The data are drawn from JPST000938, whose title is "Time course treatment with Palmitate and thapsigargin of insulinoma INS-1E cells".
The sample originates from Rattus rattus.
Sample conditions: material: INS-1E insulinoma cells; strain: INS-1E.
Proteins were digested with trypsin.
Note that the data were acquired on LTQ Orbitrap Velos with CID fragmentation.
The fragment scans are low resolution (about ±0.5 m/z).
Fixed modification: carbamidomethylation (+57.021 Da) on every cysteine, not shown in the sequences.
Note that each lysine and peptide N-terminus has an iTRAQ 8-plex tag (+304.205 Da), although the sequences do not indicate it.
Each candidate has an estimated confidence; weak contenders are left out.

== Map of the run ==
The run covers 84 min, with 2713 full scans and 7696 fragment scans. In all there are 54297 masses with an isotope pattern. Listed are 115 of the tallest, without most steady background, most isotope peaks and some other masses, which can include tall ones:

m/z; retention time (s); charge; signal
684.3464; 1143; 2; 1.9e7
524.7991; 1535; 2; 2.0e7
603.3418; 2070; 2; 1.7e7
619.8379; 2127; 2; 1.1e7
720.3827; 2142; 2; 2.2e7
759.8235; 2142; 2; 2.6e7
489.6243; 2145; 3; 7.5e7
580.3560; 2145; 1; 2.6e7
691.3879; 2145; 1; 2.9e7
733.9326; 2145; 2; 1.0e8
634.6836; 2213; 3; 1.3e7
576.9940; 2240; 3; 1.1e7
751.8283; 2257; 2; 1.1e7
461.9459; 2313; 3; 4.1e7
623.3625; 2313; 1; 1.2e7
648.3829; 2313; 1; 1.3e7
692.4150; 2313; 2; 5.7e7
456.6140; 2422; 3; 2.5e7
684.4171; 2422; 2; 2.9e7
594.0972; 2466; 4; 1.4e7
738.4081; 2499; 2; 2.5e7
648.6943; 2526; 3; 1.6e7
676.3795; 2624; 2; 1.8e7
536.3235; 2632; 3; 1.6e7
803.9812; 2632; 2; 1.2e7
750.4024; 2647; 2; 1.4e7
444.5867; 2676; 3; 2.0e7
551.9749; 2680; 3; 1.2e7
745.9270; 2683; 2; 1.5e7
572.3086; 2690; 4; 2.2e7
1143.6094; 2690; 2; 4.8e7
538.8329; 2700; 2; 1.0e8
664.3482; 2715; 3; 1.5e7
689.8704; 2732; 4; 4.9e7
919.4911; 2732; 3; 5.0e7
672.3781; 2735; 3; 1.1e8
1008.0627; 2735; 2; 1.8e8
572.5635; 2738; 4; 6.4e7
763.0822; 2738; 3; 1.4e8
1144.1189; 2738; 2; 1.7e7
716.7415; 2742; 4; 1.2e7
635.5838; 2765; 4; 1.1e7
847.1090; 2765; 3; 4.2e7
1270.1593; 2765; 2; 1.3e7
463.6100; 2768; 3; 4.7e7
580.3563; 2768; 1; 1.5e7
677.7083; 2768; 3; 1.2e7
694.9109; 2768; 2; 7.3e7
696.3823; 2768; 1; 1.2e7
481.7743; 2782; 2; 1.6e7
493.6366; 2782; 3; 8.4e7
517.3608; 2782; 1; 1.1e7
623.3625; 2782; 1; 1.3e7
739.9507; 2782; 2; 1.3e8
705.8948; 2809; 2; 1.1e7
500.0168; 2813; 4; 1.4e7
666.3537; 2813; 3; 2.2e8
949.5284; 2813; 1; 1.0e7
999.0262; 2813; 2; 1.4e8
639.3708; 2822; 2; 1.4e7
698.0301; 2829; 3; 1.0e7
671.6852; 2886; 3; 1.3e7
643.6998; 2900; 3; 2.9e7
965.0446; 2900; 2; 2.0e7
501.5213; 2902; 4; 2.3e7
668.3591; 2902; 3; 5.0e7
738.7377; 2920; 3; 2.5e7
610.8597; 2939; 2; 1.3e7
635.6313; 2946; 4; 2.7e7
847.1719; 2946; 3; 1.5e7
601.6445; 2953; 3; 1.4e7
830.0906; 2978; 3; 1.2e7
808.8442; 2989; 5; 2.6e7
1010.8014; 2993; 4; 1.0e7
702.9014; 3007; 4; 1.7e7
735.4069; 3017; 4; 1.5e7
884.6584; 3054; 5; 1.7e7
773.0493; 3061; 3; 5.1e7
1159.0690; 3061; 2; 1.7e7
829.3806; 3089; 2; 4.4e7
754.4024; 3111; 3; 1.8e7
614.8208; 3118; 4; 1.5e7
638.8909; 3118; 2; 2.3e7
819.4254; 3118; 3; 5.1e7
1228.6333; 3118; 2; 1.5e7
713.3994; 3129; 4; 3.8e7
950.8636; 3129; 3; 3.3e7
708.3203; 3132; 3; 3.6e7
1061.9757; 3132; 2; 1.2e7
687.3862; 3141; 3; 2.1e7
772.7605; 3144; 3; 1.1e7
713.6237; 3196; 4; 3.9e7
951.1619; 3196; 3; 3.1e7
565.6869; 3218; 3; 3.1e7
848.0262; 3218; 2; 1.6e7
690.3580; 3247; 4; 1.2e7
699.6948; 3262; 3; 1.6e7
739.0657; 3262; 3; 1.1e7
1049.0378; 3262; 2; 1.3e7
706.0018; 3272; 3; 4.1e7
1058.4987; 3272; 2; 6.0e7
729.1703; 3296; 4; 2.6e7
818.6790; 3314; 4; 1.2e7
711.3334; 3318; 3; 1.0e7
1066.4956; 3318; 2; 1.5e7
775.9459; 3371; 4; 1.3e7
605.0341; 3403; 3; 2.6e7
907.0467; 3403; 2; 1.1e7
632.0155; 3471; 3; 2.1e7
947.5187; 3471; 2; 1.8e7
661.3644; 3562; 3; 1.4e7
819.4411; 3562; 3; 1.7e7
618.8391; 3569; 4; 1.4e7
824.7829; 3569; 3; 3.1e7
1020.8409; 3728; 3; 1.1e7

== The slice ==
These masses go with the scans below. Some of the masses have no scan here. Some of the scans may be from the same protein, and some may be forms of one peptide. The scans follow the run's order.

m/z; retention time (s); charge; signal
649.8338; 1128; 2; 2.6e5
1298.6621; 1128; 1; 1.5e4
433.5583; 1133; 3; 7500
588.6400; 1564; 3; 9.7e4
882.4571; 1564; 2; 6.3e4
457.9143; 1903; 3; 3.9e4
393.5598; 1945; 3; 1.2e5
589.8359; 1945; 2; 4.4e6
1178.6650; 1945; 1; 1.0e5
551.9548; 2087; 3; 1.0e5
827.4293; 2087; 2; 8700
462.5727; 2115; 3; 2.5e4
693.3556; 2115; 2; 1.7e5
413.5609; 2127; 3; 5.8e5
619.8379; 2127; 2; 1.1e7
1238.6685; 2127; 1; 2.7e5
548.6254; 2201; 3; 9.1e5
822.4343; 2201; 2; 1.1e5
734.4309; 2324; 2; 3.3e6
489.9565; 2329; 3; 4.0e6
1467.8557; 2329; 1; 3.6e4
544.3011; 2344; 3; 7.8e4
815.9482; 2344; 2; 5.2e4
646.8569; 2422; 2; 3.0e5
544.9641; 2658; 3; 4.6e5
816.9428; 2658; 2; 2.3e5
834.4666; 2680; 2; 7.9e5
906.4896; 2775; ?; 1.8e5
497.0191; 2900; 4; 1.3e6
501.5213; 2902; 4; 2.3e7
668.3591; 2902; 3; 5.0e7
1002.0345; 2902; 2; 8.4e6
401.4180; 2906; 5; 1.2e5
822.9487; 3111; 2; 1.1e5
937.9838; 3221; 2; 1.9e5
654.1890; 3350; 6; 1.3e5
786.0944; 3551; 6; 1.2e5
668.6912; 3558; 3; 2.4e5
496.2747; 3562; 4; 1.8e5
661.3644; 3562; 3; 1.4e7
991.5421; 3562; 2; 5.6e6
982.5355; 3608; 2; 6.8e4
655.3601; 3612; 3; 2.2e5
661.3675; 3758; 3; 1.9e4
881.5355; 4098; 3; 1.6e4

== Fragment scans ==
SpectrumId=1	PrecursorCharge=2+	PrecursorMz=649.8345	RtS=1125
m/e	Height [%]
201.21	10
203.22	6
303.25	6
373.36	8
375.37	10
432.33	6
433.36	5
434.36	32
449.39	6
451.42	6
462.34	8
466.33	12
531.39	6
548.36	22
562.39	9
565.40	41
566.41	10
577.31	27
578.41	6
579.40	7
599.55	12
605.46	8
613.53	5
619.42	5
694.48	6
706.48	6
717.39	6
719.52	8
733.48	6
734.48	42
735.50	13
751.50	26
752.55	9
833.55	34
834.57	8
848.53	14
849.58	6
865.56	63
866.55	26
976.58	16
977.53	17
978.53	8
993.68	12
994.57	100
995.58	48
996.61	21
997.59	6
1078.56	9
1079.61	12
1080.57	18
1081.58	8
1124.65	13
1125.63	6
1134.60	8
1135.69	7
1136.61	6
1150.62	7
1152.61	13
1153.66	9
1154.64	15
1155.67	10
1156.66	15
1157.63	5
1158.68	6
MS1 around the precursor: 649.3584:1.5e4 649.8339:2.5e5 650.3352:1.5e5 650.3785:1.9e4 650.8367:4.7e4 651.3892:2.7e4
Plausible peptides:
1. ENGEVYQR: 99%
Fragment matches:
y2	303.25
b1	434.36
y3-NH3	449.39
y3	466.33
b2-NH3	531.39
b2	548.36
y4	565.40
y4 M+1	566.41
a3	577.31
b3	605.46
y5	694.48
a4	706.48
b4-NH3	717.39
y6-H2O	733.48
b4	734.48
b4 M+1	735.50
y6	751.50
y6 M+1	752.55
b5	833.55
b5 M+1	834.57
y7-NH3	848.53
y7-NH3 M+1	849.58
y7	865.56
y7 M+1	866.55
b6	996.61
b6 M+1	997.59
b7	1124.65
b7 M+1	1125.63

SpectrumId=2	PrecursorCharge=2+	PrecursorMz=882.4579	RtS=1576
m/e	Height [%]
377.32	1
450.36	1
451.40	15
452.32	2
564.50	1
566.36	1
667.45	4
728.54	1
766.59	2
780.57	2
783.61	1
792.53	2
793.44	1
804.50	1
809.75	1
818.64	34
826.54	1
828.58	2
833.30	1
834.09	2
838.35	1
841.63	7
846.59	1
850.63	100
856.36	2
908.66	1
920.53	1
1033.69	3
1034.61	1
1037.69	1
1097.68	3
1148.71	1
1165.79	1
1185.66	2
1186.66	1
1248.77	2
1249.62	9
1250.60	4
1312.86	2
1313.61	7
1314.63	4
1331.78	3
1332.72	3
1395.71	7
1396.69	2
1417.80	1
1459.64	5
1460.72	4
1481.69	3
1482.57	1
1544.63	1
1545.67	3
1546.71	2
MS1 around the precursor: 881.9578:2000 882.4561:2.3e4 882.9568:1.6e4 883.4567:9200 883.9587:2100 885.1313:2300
Plausible peptides:
1. M[Oxidation]M[Oxidation]QEQITDK: 90%
Fragment matches:
y1	451.40
b1	452.32
y2	566.36
y3	667.45
b6	1097.68
b8	1313.61
b8 M+1	1314.63

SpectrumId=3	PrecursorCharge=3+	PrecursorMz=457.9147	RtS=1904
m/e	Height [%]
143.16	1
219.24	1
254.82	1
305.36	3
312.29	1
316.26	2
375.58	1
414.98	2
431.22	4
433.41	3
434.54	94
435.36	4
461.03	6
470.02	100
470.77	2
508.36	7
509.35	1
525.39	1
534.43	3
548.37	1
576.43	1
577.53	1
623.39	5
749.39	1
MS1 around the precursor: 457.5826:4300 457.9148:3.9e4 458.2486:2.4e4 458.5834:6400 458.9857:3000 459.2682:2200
Plausible peptides:
1. QNSDDGK: 50%
Fragment matches:
y6^2	470.02
y2	508.36
y2 M+1	509.35
y3	623.39
b4	749.39

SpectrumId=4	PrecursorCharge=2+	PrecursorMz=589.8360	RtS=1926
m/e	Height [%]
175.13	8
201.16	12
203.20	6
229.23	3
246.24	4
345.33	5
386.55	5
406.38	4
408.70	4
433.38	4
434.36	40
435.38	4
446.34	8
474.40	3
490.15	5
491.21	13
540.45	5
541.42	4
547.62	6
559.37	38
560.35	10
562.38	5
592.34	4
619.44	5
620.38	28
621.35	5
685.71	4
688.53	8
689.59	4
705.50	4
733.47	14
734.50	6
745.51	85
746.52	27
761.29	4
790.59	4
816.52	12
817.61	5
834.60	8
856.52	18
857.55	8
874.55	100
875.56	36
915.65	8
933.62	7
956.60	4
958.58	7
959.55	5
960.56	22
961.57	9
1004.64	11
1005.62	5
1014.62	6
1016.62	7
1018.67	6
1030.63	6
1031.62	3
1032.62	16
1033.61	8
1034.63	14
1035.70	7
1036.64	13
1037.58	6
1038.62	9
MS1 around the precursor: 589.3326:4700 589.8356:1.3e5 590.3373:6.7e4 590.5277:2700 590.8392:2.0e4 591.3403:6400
Plausible peptides:
1. EGELTVAR: 99%
Fragment matches:
y1	175.13
y2-NH3	229.23
y2	246.24
y3	345.33
a1	406.38
b1	434.36
b1 M+1	435.38
y4	446.34
b2	491.21
y5	559.37
y5 M+1	560.35
a3	592.34
b3	620.38
b3 M+1	621.35
y6	688.53
y6 M+1	689.59
a4	705.50
b4	733.47
b4 M+1	734.50
y7	745.51
y7 M+1	746.52
b5-H2O	816.52
b5-H2O M+1	817.61
b5	834.60
b6-H2O	915.65
b6	933.62
b7	1004.64
b7 M+1	1005.62

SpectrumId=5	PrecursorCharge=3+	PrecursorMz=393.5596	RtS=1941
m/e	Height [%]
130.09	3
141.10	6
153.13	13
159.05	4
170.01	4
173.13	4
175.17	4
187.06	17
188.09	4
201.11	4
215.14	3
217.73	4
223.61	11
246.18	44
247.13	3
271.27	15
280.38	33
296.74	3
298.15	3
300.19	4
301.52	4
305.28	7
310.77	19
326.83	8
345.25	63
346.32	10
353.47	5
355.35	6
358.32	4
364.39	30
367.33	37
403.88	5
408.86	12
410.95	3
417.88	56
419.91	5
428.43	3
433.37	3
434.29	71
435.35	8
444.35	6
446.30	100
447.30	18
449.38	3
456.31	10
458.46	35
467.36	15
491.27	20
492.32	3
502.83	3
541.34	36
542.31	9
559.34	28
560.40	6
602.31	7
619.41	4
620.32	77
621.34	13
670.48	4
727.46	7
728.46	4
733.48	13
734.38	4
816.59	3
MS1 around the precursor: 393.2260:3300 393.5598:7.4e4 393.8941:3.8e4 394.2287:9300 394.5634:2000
The same neutral mass as scan 4, at another charge and at about the same time. The peaks in common include scan 4's b2, b3, b4, y1, y2, y3, y4 and y5.
Plausible peptides:
1. EGELTVAR: 99%
Fragment matches:
y3^2	173.13
y1	175.17
y4^2	223.61
y2	246.18
y5-H2O^2	271.27
y5^2	280.38
b3^2	310.77
y3	345.25
y7-H2O^2	364.39
b4^2	367.33
b5-H2O^2	408.86
b5^2	417.88
b1	434.29
b1 M+1	435.35
y4	446.30
y4 M+1	447.30
b6-H2O^2	458.46
b6^2	467.36
b2	491.27
b2 M+1	492.32
b7^2	502.83
y5	559.34
y5 M+1	560.40
b3-H2O	602.31
b3	620.32
b3 M+1	621.34
y7-H2O	727.46
b4	733.48
b4 M+1	734.38

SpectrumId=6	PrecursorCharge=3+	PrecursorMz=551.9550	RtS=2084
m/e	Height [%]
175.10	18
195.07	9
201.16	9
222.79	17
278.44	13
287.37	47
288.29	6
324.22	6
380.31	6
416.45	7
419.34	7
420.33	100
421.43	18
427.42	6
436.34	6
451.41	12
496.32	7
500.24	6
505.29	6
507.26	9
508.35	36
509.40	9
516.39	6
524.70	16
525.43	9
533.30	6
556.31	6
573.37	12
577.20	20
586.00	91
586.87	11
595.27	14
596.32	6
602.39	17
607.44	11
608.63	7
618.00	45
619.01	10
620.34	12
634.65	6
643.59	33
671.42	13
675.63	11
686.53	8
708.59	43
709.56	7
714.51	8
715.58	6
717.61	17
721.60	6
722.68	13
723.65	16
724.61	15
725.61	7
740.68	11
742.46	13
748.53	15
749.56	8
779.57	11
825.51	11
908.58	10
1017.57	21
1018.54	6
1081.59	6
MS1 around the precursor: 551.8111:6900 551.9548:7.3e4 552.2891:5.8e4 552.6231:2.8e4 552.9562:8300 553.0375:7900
Plausible peptides:
1. DLSQM[Oxidation]ADELRR: 99%
Fragment matches:
y1	175.10
y3^2	222.79
y4^2	287.37
y6^2	380.31
b1	420.33
b1 M+1	421.43
y3-NH3	427.42
a2	505.29
b2	533.30
y4-NH3	556.31
y4	573.37
b3-H2O	602.39
y10^2	618.00
b3	620.34
y5-NH3	671.42
b10^2	740.68
y6-NH3	742.46
b4	748.53
b4 M+1	749.56
b7	1081.59

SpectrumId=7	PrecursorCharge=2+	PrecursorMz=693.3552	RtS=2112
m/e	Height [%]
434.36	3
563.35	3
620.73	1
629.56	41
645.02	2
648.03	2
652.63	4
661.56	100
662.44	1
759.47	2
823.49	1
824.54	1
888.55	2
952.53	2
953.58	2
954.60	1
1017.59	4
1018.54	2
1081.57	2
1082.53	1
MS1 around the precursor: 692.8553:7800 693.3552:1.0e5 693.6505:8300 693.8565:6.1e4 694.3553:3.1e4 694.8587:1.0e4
Plausible peptides:
1. EEM[Oxidation]LQM[Oxidation]IR: 90%
Fragment matches:
b1	434.36
b6-NH3	1081.57
b6-NH3 M+1	1082.53

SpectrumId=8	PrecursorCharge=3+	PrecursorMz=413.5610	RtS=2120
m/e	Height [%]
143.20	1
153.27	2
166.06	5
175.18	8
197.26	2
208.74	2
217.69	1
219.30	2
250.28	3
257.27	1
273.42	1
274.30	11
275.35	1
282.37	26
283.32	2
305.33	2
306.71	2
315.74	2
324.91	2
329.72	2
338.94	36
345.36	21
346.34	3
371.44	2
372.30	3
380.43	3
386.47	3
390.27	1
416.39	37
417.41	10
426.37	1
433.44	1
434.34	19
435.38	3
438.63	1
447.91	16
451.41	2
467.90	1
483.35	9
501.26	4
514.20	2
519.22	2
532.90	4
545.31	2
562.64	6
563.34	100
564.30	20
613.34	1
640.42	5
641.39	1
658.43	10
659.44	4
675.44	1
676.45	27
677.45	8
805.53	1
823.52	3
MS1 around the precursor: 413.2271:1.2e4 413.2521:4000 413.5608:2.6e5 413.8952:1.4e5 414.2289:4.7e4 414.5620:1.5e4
Plausible peptides:
1. EELM[Oxidation]AAVR: 99%
Fragment matches:
y1	175.18
y2	274.30
y5^2	282.37
y6^2	338.94
y3	345.36
y4	416.39
y4 M+1	417.41
b1	434.34
b1 M+1	435.38
b5^2	447.91
b6^2	483.35
b7^2	532.90
b2-H2O	545.31
y5 or b2	563.34
b3-H2O	658.43
y6 or b3	676.45
b4	823.52

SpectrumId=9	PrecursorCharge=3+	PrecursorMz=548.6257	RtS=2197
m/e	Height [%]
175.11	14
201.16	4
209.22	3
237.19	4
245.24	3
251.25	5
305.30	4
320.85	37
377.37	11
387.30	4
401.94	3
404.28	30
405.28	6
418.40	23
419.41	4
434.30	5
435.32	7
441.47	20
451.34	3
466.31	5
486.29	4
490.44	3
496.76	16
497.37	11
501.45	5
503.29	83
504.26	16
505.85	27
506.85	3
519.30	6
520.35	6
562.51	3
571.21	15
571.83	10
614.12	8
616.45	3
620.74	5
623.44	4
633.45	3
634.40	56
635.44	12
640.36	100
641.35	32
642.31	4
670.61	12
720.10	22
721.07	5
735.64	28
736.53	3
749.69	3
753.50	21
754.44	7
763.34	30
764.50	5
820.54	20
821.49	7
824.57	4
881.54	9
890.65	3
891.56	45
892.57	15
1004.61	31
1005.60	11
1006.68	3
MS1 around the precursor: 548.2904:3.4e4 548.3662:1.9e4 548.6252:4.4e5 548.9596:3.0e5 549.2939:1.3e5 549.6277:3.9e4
Plausible peptides:
1. LTDEGAIHVNDR: 99%
Fragment matches:
y1	175.11
y5^2	320.85
y6^2	377.37
y3-NH3	387.30
y3	404.28
y3 M+1	405.28
b1	418.40
b1 M+1	419.41
y8^2	441.47
y4-NH3	486.29
y9-H2O^2	496.76
b2-H2O	501.45
y4	503.29
y4 M+1	504.26
y9^2	505.85
b2	519.30
b8^2	571.21
y11^2	614.12
b3-H2O	616.45
y5-NH3	623.44
b3	634.40
b3 M+1	635.44
y5	640.36
y5 M+1	641.35
b11^2	735.64
y6	753.50
y6 M+1	754.44
b4	763.34
b4 M+1	764.50
b5	820.54
b5 M+1	821.49
y7	824.57
y8	881.54
b6	891.56
b6 M+1	892.57
b7	1004.61
b7 M+1	1005.60

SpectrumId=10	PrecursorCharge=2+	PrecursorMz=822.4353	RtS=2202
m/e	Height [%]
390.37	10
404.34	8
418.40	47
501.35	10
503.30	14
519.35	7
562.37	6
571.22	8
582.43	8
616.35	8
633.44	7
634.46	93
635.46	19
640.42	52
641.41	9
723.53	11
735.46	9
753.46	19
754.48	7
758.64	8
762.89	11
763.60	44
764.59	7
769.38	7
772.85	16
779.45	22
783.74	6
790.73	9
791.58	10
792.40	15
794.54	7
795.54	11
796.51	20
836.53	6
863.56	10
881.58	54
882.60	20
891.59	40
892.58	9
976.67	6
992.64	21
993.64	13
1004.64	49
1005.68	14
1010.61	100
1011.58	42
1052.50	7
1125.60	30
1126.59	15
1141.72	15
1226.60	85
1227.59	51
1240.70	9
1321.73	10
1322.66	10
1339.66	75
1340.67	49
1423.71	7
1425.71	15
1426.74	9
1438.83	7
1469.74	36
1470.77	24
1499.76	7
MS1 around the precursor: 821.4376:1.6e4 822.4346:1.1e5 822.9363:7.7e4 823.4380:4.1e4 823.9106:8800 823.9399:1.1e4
The same neutral mass as scan 9, in a different charge state and at about the same time. Shared peaks include scan 9's b4, b6, b7, y3, y4, y5, y6 and y8.
Plausible peptides:
1. LTDEGAIHVNDR: 99%
Fragment matches:
a1	390.37
y3	404.34
b1	418.40
b2-H2O	501.35
y4	503.30
b2	519.35
b8-H2O^2	562.37
b3-H2O	616.35
b3	634.46
b3 M+1	635.46
y5	640.42
y5 M+1	641.41
a4 or y6-H2O	735.46
y6	753.46
y6 M+1	754.48
b4	763.60
b4 M+1	764.59
y8-H2O or a6	863.56
y8	881.58
y8 M+1	882.60
b6	891.59
b6 M+1	892.58
a7	976.67
y9-H2O	992.64
y9-H2O M+1	993.64
b7	1004.64
b7 M+1	1005.68
y9	1010.61
y9 M+1	1011.58
y10	1125.60
y10 M+1	1126.59
b8	1141.72
y11	1226.60
y11 M+1	1227.59
b9	1240.70
b11	1469.74
b11 M+1	1470.77

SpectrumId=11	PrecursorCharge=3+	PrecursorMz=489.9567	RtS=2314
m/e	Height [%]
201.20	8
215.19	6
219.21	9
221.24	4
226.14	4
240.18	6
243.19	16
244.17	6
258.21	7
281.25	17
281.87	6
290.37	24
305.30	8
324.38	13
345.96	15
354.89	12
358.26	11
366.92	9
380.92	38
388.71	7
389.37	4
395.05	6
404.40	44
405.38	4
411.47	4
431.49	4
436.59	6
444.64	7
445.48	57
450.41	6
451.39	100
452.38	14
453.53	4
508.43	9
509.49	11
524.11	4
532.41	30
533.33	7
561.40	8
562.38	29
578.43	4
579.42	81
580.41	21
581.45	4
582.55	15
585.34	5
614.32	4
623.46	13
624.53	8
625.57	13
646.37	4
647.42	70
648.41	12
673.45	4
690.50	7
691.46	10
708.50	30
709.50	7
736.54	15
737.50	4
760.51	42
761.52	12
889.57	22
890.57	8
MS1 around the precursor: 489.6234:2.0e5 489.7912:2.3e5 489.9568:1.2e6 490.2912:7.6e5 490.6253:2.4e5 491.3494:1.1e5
Plausible peptides:
1. VQDLEQK: 99%
Fragment matches:
y2^2	290.37
b3^2	324.38
y3^2	354.89
b4^2	380.92
b1	404.40
b1 M+1	405.38
y4^2	411.47
b5^2	445.48
y1	451.39
y1 M+1	452.38
b6^2	509.49
b2	532.41
b2 M+1	533.33
y2-H2O	561.40
y2-NH3	562.38
y2	579.42
y2 M+1	580.41
b3	647.42
b3 M+1	648.41
y3-H2O	690.50
y3-NH3	691.46
y3	708.50
y3 M+1	709.50
b4	760.51
b4 M+1	761.52
b5	889.57
b5 M+1	890.57

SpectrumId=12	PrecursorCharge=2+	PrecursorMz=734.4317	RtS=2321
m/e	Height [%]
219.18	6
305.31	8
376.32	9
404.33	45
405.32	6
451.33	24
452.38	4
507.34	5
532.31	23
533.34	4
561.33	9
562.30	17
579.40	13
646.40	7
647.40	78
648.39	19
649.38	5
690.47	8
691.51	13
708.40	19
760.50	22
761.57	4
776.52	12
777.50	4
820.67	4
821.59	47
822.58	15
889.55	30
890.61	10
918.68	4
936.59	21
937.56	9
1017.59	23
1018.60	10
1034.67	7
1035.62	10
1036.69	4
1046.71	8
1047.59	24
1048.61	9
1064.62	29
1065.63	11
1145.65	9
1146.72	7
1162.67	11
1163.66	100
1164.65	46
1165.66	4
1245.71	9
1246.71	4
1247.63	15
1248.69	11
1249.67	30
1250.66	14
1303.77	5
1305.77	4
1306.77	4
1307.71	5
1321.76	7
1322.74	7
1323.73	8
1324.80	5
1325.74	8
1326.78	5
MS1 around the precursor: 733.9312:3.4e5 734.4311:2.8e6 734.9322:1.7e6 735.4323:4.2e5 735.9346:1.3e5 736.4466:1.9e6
The same neutral mass as scan 11, at another charge and at about the same time. Shared peaks include scan 11's b1, b2, b3, b4, b5, y1, y2 and y3.
Plausible peptides:
1. VQDLEQK: 99%
Fragment matches:
a1	376.32
b1	404.33
b1 M+1	405.32
y1	451.33
y1 M+1	452.38
b2	532.31
b2 M+1	533.34
y2-H2O	561.33
y2-NH3	562.30
y2	579.40
b3	647.40
b3 M+1	648.39
y3-H2O	690.47
y3-NH3	691.51
y3	708.40
b4	760.50
b4 M+1	761.57
y4	821.59
y4 M+1	822.58
b5	889.55
b5 M+1	890.61
y5-H2O	918.68
y5	936.59
y5 M+1	937.56
b6	1017.59
b6 M+1	1018.60
y6-H2O	1046.71
y6-NH3	1047.59
y6-NH3 M+1	1048.61
y6	1064.62
y6 M+1	1065.63

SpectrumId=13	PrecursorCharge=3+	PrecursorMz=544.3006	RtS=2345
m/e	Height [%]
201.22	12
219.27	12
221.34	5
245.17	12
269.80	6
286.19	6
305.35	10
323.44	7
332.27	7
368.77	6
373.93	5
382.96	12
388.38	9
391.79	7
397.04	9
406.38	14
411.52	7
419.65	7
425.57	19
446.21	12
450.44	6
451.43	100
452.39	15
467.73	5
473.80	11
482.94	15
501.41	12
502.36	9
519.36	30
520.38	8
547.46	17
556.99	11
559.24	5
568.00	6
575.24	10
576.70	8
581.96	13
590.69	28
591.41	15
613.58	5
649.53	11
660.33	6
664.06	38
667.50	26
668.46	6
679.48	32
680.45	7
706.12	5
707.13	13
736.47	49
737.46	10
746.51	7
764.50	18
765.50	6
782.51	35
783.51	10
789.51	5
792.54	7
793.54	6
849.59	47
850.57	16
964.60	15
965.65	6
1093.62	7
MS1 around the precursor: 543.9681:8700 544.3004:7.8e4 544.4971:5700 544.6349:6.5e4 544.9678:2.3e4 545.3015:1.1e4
Plausible peptides:
1. TLCGLDESK: 99%
Fragment matches:
y2^2	269.80
b4^2	368.77
y4-H2O^2	382.96
y4^2	391.79
b1	406.38
b5^2	425.57
y1	451.43
y1 M+1	452.39
b6-H2O^2	473.80
b6^2	482.94
b2-H2O	501.41
b2	519.36
b7^2	547.46
y7^2	556.99
b8-H2O^2	581.96
y8^2	613.58
y3-H2O	649.53
y3	667.50
y3 M+1	668.46
b3	679.48
b3 M+1	680.45
b4	736.47
b4 M+1	737.46
y4-H2O	764.50
y4	782.51
y4 M+1	783.51
b5	849.59
b5 M+1	850.57
b6	964.60
b6 M+1	965.65
b7	1093.62

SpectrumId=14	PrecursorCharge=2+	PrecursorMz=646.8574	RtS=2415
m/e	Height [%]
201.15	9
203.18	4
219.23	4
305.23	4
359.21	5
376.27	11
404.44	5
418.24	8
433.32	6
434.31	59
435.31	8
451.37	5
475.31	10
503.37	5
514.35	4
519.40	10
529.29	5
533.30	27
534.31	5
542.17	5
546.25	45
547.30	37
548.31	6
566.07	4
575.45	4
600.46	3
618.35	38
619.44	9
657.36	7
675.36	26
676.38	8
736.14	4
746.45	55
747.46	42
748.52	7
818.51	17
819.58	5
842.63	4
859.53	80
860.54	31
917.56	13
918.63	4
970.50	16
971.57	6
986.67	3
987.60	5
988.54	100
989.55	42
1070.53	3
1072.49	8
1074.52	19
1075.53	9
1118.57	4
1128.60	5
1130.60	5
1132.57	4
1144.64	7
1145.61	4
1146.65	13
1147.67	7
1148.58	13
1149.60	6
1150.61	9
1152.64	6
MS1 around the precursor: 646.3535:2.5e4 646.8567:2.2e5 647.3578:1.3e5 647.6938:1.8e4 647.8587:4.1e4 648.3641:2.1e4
Plausible peptides:
1. ELAEAVSGGR: 99%
Fragment matches:
y4-NH3	359.21
y4	376.27
b1	434.31
b1 M+1	435.31
y5	475.31
a2	519.40
y6	546.25
b3-H2O	600.46
b3	618.35
b3 M+1	619.44
y7-H2O	657.36
y7	675.36
y7 M+1	676.38
y8	746.45
b5	818.51
b5 M+1	819.58
y9	859.53
y9 M+1	860.54
b6	917.56
b6 M+1	918.63
b7-H2O	986.67
b9	1118.57

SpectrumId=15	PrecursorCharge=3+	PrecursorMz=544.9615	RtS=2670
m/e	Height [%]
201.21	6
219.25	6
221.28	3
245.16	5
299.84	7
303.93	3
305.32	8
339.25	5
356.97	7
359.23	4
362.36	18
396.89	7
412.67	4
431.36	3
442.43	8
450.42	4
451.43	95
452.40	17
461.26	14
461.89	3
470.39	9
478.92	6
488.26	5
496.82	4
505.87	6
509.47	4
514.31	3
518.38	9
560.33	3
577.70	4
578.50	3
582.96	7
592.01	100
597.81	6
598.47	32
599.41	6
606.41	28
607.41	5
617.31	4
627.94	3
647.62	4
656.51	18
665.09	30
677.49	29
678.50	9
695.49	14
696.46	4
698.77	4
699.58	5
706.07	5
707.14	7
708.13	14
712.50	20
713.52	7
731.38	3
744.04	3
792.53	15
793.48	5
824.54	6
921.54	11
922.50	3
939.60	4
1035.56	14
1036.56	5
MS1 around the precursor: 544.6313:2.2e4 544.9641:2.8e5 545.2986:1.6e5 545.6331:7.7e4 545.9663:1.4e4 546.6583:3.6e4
Plausible peptides:
1. GPFADENFK: 90%
Fragment matches:
b4^2	339.25
b1	362.36
b5^2	396.89
a2	431.36
y1	451.43
y1 M+1	452.40
b6^2	461.26
y5^2	478.92
y6^2	514.31
b7^2	518.38
b8^2	592.01
y2	598.47
y2 M+1	599.41
b3	606.41
b3 M+1	607.41
b4	677.49
b4 M+1	678.50
y3-NH3	695.49
y3-NH3 M+1	696.46
y3	712.50
y3 M+1	713.52
b5	792.53
b5 M+1	793.48
y4-NH3	824.54
b6	921.54
b6 M+1	922.50
b7	1035.56
b7 M+1	1036.56

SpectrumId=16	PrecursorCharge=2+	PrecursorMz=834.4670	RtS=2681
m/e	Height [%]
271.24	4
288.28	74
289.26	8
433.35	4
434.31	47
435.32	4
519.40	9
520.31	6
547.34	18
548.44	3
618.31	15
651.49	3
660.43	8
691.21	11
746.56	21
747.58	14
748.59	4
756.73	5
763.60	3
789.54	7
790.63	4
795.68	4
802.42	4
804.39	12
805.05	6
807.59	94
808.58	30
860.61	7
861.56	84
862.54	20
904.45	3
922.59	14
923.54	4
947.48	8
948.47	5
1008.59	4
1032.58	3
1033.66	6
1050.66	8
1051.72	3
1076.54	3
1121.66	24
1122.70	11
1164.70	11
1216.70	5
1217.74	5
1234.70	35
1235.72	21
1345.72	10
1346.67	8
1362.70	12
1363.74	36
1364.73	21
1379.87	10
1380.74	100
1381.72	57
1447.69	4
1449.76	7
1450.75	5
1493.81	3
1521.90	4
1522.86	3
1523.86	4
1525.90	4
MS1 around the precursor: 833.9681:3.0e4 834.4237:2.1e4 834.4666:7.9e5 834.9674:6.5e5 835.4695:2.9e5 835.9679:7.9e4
Plausible peptides:
1. ELLFN[Deamidated]EVVIMR: 30%
Fragment matches:
y2-H2O	288.28
b1	434.31
b1 M+1	435.32
a2	519.40
b2	547.34
b2 M+1	548.44
y10^2	618.31
b3	660.43
y6	746.56
b4-H2O	789.54
b4-H2O M+1	790.63
b4	807.59
b4 M+1	808.58
y7	861.56
y7 M+1	862.54
b5	922.59
b5 M+1	923.54
y8	1008.59
b6-H2O	1033.66
y9	1121.66
y9 M+1	1122.70
y10-H2O	1216.70
y10	1234.70
y10 M+1	1235.72
b9-NH3	1345.72
b9-NH3 M+1	1346.67
b9	1362.70
b10	1493.81

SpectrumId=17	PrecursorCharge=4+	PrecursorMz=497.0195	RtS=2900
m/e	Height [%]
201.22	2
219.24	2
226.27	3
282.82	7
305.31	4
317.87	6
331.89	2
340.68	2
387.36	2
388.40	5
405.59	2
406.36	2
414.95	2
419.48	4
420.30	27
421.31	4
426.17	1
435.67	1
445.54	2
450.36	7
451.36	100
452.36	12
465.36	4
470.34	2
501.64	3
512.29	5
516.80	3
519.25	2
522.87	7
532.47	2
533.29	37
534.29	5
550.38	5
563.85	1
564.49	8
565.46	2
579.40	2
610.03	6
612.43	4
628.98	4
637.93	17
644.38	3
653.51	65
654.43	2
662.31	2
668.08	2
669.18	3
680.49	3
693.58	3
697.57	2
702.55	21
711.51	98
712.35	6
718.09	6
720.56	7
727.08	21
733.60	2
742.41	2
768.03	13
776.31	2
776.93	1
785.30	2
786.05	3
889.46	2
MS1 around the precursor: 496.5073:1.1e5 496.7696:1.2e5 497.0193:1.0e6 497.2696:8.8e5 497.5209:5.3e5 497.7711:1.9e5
Plausible peptides:
1. DLFSDGHS[Dehydrated]EFLK: 40%
2. DLFSDGHSE[Dehydrated]FLK: 25%
3. DLFSD[Dehydrated]GHSEFLK: 15%
4. DLFS[Dehydrated]DGHSEFLK: 5%
Fragment matches (best match):
b1	420.30
b1 M+1	421.31
y1	451.36
y1 M+1	452.36
b2	533.29
b2 M+1	534.29
y8^2	610.03
b9^2	637.93
y9^2	653.51
b3	680.49
b10-H2O^2	702.55
y3	711.51
y3 M+1	712.35
y10^2	727.08
b11^2	768.03

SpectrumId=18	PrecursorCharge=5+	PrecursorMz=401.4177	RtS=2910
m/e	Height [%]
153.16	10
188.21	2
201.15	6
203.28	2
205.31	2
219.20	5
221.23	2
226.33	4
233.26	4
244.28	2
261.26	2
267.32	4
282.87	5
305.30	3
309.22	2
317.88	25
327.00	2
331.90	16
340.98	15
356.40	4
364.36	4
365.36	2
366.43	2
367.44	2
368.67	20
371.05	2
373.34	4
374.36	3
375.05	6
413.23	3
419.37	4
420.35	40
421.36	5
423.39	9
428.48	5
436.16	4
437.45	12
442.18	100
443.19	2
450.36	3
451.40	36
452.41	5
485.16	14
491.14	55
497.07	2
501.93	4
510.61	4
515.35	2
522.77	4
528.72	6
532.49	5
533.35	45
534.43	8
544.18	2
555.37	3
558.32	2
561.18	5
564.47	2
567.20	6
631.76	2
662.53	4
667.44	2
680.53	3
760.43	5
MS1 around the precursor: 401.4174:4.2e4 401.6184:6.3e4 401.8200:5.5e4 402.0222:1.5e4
Plausible peptides:
1. DLFSDGHSEFLK: 98%
Fragment matches:
b3^2	340.98
y7-H2O^3	368.67
b1	420.35
b1 M+1	421.36
y9^3	442.18
y1	451.40
y1 M+1	452.41
y10-H2O^3	485.16
y10^3	491.14
b3	680.53

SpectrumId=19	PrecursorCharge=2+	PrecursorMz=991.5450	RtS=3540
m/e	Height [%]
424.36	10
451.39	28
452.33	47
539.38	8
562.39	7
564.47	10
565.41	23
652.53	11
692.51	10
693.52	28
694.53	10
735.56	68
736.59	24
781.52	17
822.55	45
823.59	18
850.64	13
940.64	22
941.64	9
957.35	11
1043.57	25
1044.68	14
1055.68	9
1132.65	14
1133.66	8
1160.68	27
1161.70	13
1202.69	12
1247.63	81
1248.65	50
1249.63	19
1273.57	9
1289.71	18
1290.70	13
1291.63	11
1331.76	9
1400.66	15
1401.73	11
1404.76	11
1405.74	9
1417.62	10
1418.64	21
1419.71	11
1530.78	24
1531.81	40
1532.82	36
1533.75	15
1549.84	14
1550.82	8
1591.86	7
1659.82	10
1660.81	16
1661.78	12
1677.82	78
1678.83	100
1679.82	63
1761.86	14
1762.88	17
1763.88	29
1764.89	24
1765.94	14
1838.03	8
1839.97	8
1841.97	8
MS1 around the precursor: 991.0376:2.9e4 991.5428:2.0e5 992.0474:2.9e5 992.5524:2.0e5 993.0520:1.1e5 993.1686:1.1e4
Plausible peptides:
1. FLQEYFDGNLK: 99%
Fragment matches:
a1	424.36
y1	451.39
b1	452.33
y2	564.47
b2	565.41
b3	693.52
b3 M+1	694.53
y4	735.56
y4 M+1	736.59
b4	822.55
b4 M+1	823.59
y5	850.64
b6	1132.65
b6 M+1	1133.66
y7	1160.68
y7 M+1	1161.70
b7	1247.63
b7 M+1	1248.65
y8	1289.71
y8 M+1	1290.70
b9-H2O or y9-NH3	1400.66
b9	1418.64
b9 M+1	1419.71
y10	1530.78
b10	1531.81
b10 M+1	1532.82

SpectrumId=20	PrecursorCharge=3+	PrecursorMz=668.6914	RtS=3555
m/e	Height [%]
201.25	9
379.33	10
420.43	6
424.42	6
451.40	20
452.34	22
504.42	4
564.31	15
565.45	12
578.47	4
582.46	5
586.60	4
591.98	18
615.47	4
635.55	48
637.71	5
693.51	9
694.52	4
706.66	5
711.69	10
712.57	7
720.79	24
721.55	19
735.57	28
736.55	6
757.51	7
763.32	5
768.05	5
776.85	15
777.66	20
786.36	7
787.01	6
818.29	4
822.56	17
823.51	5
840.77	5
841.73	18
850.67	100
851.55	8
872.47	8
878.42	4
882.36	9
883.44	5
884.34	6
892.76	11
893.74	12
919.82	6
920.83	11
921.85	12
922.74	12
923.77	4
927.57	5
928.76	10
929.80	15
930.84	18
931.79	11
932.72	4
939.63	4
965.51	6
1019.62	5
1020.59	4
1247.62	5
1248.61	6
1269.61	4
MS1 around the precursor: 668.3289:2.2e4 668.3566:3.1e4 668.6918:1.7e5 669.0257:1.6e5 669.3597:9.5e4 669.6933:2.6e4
Plausible peptides: unassigned

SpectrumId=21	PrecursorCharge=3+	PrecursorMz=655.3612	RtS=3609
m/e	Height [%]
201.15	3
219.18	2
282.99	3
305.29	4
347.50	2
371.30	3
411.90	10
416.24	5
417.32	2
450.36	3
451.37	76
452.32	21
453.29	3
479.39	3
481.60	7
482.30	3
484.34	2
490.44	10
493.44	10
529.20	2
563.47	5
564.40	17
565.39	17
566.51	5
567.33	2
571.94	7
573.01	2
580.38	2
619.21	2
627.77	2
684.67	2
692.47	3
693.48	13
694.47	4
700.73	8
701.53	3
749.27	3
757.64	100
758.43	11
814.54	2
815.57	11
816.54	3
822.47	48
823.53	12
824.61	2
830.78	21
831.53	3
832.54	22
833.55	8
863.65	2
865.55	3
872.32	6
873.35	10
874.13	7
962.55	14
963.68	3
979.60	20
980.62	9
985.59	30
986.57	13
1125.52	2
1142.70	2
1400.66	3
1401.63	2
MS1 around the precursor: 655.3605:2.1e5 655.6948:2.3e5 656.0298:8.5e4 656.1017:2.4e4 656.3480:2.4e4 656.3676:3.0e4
Compared with scan 19, the neutral mass is about 18.01 Da lighter. Recurring here: that scan's b2, b3, b4, y1 and y2. Moved by the same mass: that scan's b9 to 1400.66, y5 to 832.54, y7 to 1142.70.
Plausible peptides:
1. FLQEYFD[Dehydrated]GNLK: 85%
Fragment matches:
b4^2	411.90
y1	451.37
b5-H2O^2	484.34
y6^2	490.44
b5^2	493.44
y2	564.40
b2	565.39
b2 M+1	566.51
y7^2	571.94
b3	693.48
b3 M+1	694.47
b10^2	757.64
y5-NH3	815.57
y5-NH3 M+1	816.54
b4	822.47
b4 M+1	823.53
y5	832.54
y5 M+1	833.55
y6-NH3	962.55
y6-NH3 M+1	963.68
y6	979.60
y6 M+1	980.62
b5	985.59
b5 M+1	986.57
y7	1142.70
b9	1400.66
b9 M+1	1401.63

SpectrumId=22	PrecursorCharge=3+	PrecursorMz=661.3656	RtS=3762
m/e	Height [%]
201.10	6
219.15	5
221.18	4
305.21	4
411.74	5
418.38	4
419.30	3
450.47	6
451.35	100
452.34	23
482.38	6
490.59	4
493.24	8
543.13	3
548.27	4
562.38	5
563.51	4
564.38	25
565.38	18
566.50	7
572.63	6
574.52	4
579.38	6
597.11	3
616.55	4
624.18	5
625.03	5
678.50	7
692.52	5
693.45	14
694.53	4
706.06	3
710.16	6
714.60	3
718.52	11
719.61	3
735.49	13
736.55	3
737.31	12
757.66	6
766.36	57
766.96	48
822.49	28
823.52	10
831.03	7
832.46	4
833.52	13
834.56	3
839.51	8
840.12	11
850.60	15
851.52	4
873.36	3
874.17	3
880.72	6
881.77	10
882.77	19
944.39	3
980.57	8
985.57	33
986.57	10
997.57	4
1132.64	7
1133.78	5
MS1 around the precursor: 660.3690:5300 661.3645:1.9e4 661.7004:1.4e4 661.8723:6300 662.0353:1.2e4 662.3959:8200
Same neutral mass as scan 19, in a different charge state, but 4 min later. Recurring here: scan 19's b3, b4, b6, y1, y2, y4 and y5.
Plausible peptides:
1. FLQEYFDGNLK: 99%
Fragment matches:
y1	451.35
b5^2	493.24
y2	564.38
y3	678.50
b3	693.45
b3 M+1	694.53
y4-NH3	718.52
y4-NH3 M+1	719.61
y4	735.49
y4 M+1	736.55
b10^2 or y10^2	766.36
b4	822.49
b4 M+1	823.52
y5-H2O	832.46
y5-NH3	833.52
y5-NH3 M+1	834.56
y5	850.60
y5 M+1	851.52
y6-NH3	980.57
b5	985.57
b5 M+1	986.57
y6	997.57
b6	1132.64
b6 M+1	1133.78

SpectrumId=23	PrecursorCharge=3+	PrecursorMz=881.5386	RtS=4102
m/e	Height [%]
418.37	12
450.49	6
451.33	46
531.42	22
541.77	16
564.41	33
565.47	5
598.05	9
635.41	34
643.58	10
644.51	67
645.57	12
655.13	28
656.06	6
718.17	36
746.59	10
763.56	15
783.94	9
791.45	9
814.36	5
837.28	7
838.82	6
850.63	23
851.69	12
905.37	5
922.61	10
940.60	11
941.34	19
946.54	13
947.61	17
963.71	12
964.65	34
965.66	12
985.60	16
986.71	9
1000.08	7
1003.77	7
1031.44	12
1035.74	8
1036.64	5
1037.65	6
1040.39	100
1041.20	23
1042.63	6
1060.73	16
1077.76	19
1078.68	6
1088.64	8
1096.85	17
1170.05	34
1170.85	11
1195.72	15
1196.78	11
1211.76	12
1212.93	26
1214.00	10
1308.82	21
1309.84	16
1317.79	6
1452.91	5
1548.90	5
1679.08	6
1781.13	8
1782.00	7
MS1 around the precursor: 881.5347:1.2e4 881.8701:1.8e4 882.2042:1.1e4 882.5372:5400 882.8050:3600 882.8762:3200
Plausible peptides:
1. LLLPEDPLISGLLNSQALK: 99%
Fragment matches:
b1	418.37
y1	451.33
b2	531.42
y2	564.41
y2 M+1	565.47
y3	635.41
b3	644.51
b3 M+1	645.57
b9^2	655.13
b11-H2O^2	718.17
y4-NH3	746.59
y4	763.56
b12^2	783.94
y5	850.63
y5 M+1	851.69
b15^2	940.60
y6-H2O	946.54
y6-NH3	947.61
y6	964.65
y6 M+1	965.66
b6	985.60
b6 M+1	986.71
y16^2	1000.08
b17^2	1040.39
y7-NH3	1060.73
y7	1077.76
y7 M+1	1078.68
b18^2	1096.85
b8	1195.72
b8 M+1	1196.78
b9	1308.82
b9 M+1	1309.84
y10-NH3	1317.79
b11	1452.91
b13	1679.08

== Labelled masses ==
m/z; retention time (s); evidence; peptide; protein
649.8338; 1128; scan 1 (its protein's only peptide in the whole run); ENGEVYQR; Slc39a11 (rests on one peptide)
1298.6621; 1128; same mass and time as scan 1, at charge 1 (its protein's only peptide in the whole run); ENGEVYQR; Slc39a11 (rests on one peptide)
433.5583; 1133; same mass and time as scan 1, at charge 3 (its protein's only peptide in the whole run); ENGEVYQR; Slc39a11 (rests on one peptide)
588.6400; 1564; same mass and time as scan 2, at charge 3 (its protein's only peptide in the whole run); M[Oxidation]M[Oxidation]QEQITDK; Cwc22 (rests on one peptide)
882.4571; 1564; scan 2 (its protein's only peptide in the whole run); M[Oxidation]M[Oxidation]QEQITDK; Cwc22 (rests on one peptide)
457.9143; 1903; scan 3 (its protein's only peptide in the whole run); QNSDDGK (uncertain); Lat, if the peptide is right (rests on one peptide)
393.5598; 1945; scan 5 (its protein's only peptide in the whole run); EGELTVAR; Lmnb2 (rests on one peptide)
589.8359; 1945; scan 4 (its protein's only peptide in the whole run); EGELTVAR; Lmnb2 (rests on one peptide)
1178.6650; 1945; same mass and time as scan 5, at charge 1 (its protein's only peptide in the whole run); EGELTVAR; Lmnb2 (rests on one peptide)
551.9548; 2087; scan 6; DLSQM[Oxidation]ADELRR; Txnl4a
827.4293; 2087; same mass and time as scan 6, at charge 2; DLSQM[Oxidation]ADELRR; Txnl4a
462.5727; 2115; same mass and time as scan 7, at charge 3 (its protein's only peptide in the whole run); EEM[Oxidation]LQM[Oxidation]IR; Smarca1 (rests on one peptide)
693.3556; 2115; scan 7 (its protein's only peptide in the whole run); EEM[Oxidation]LQM[Oxidation]IR; Smarca1 (rests on one peptide)
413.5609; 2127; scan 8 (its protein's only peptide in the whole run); EELM[Oxidation]AAVR; Psmd6 (rests on one peptide)
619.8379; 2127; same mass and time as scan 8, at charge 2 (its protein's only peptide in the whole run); EELM[Oxidation]AAVR; Psmd6 (rests on one peptide)
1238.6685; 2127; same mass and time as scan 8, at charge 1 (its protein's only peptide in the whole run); EELM[Oxidation]AAVR; Psmd6 (rests on one peptide)
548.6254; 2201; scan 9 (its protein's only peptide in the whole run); LTDEGAIHVNDR; Sec24b (rests on one peptide)
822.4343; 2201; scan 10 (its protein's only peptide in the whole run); LTDEGAIHVNDR; Sec24b (rests on one peptide)
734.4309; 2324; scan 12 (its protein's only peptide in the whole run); VQDLEQK; Stat3 (rests on one peptide)
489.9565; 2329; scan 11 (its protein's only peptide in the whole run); VQDLEQK; Stat3 (rests on one peptide)
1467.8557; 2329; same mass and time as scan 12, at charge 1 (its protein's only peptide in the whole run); VQDLEQK; Stat3 (rests on one peptide)
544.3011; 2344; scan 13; TLCGLDESK; Lonp1
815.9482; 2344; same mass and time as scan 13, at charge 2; TLCGLDESK; Lonp1
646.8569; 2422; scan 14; ELAEAVSGGR; Uba2
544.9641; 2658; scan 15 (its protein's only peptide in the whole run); GPFADENFK; Ppih (rests on one peptide)
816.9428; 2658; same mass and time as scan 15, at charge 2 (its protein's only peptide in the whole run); GPFADENFK; Ppih (rests on one peptide)
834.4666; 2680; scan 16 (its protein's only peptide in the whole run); ELLFN[Deamidated]EVVIMR (only a guess); Pak4, if the peptide is right (rests on one peptide)
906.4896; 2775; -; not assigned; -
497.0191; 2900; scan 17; DLFSDGHS[Dehydrated]EFLK (site uncertain); Pdia3
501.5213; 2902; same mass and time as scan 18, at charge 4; DLFSDGHSEFLK; Pdia3
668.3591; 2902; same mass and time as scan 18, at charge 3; DLFSDGHSEFLK; Pdia3
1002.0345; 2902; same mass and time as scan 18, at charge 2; DLFSDGHSEFLK; Pdia3
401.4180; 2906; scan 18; DLFSDGHSEFLK; Pdia3
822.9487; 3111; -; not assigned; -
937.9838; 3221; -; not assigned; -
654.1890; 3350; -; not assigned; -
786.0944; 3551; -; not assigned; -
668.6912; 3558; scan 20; not assigned; -
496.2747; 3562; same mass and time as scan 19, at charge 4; FLQEYFDGNLK; Pdia3
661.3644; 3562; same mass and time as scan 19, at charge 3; FLQEYFDGNLK; Pdia3
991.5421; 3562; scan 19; FLQEYFDGNLK; Pdia3
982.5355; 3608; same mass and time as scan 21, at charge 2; FLQEYFD[Dehydrated]GNLK; Pdia3
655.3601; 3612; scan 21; FLQEYFD[Dehydrated]GNLK; Pdia3
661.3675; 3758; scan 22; FLQEYFDGNLK; Pdia3
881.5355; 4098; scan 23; LLLPEDPLISGLLNSQALK; Fasn

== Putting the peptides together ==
- Scans 17, 18, 19, 21 and 22: 2 peptides of Protein disulfide-isomerase A3 (Pdia3, P11598, Rattus norvegicus). These scans cover residues 162-173 and 352-362 of its 505 residues.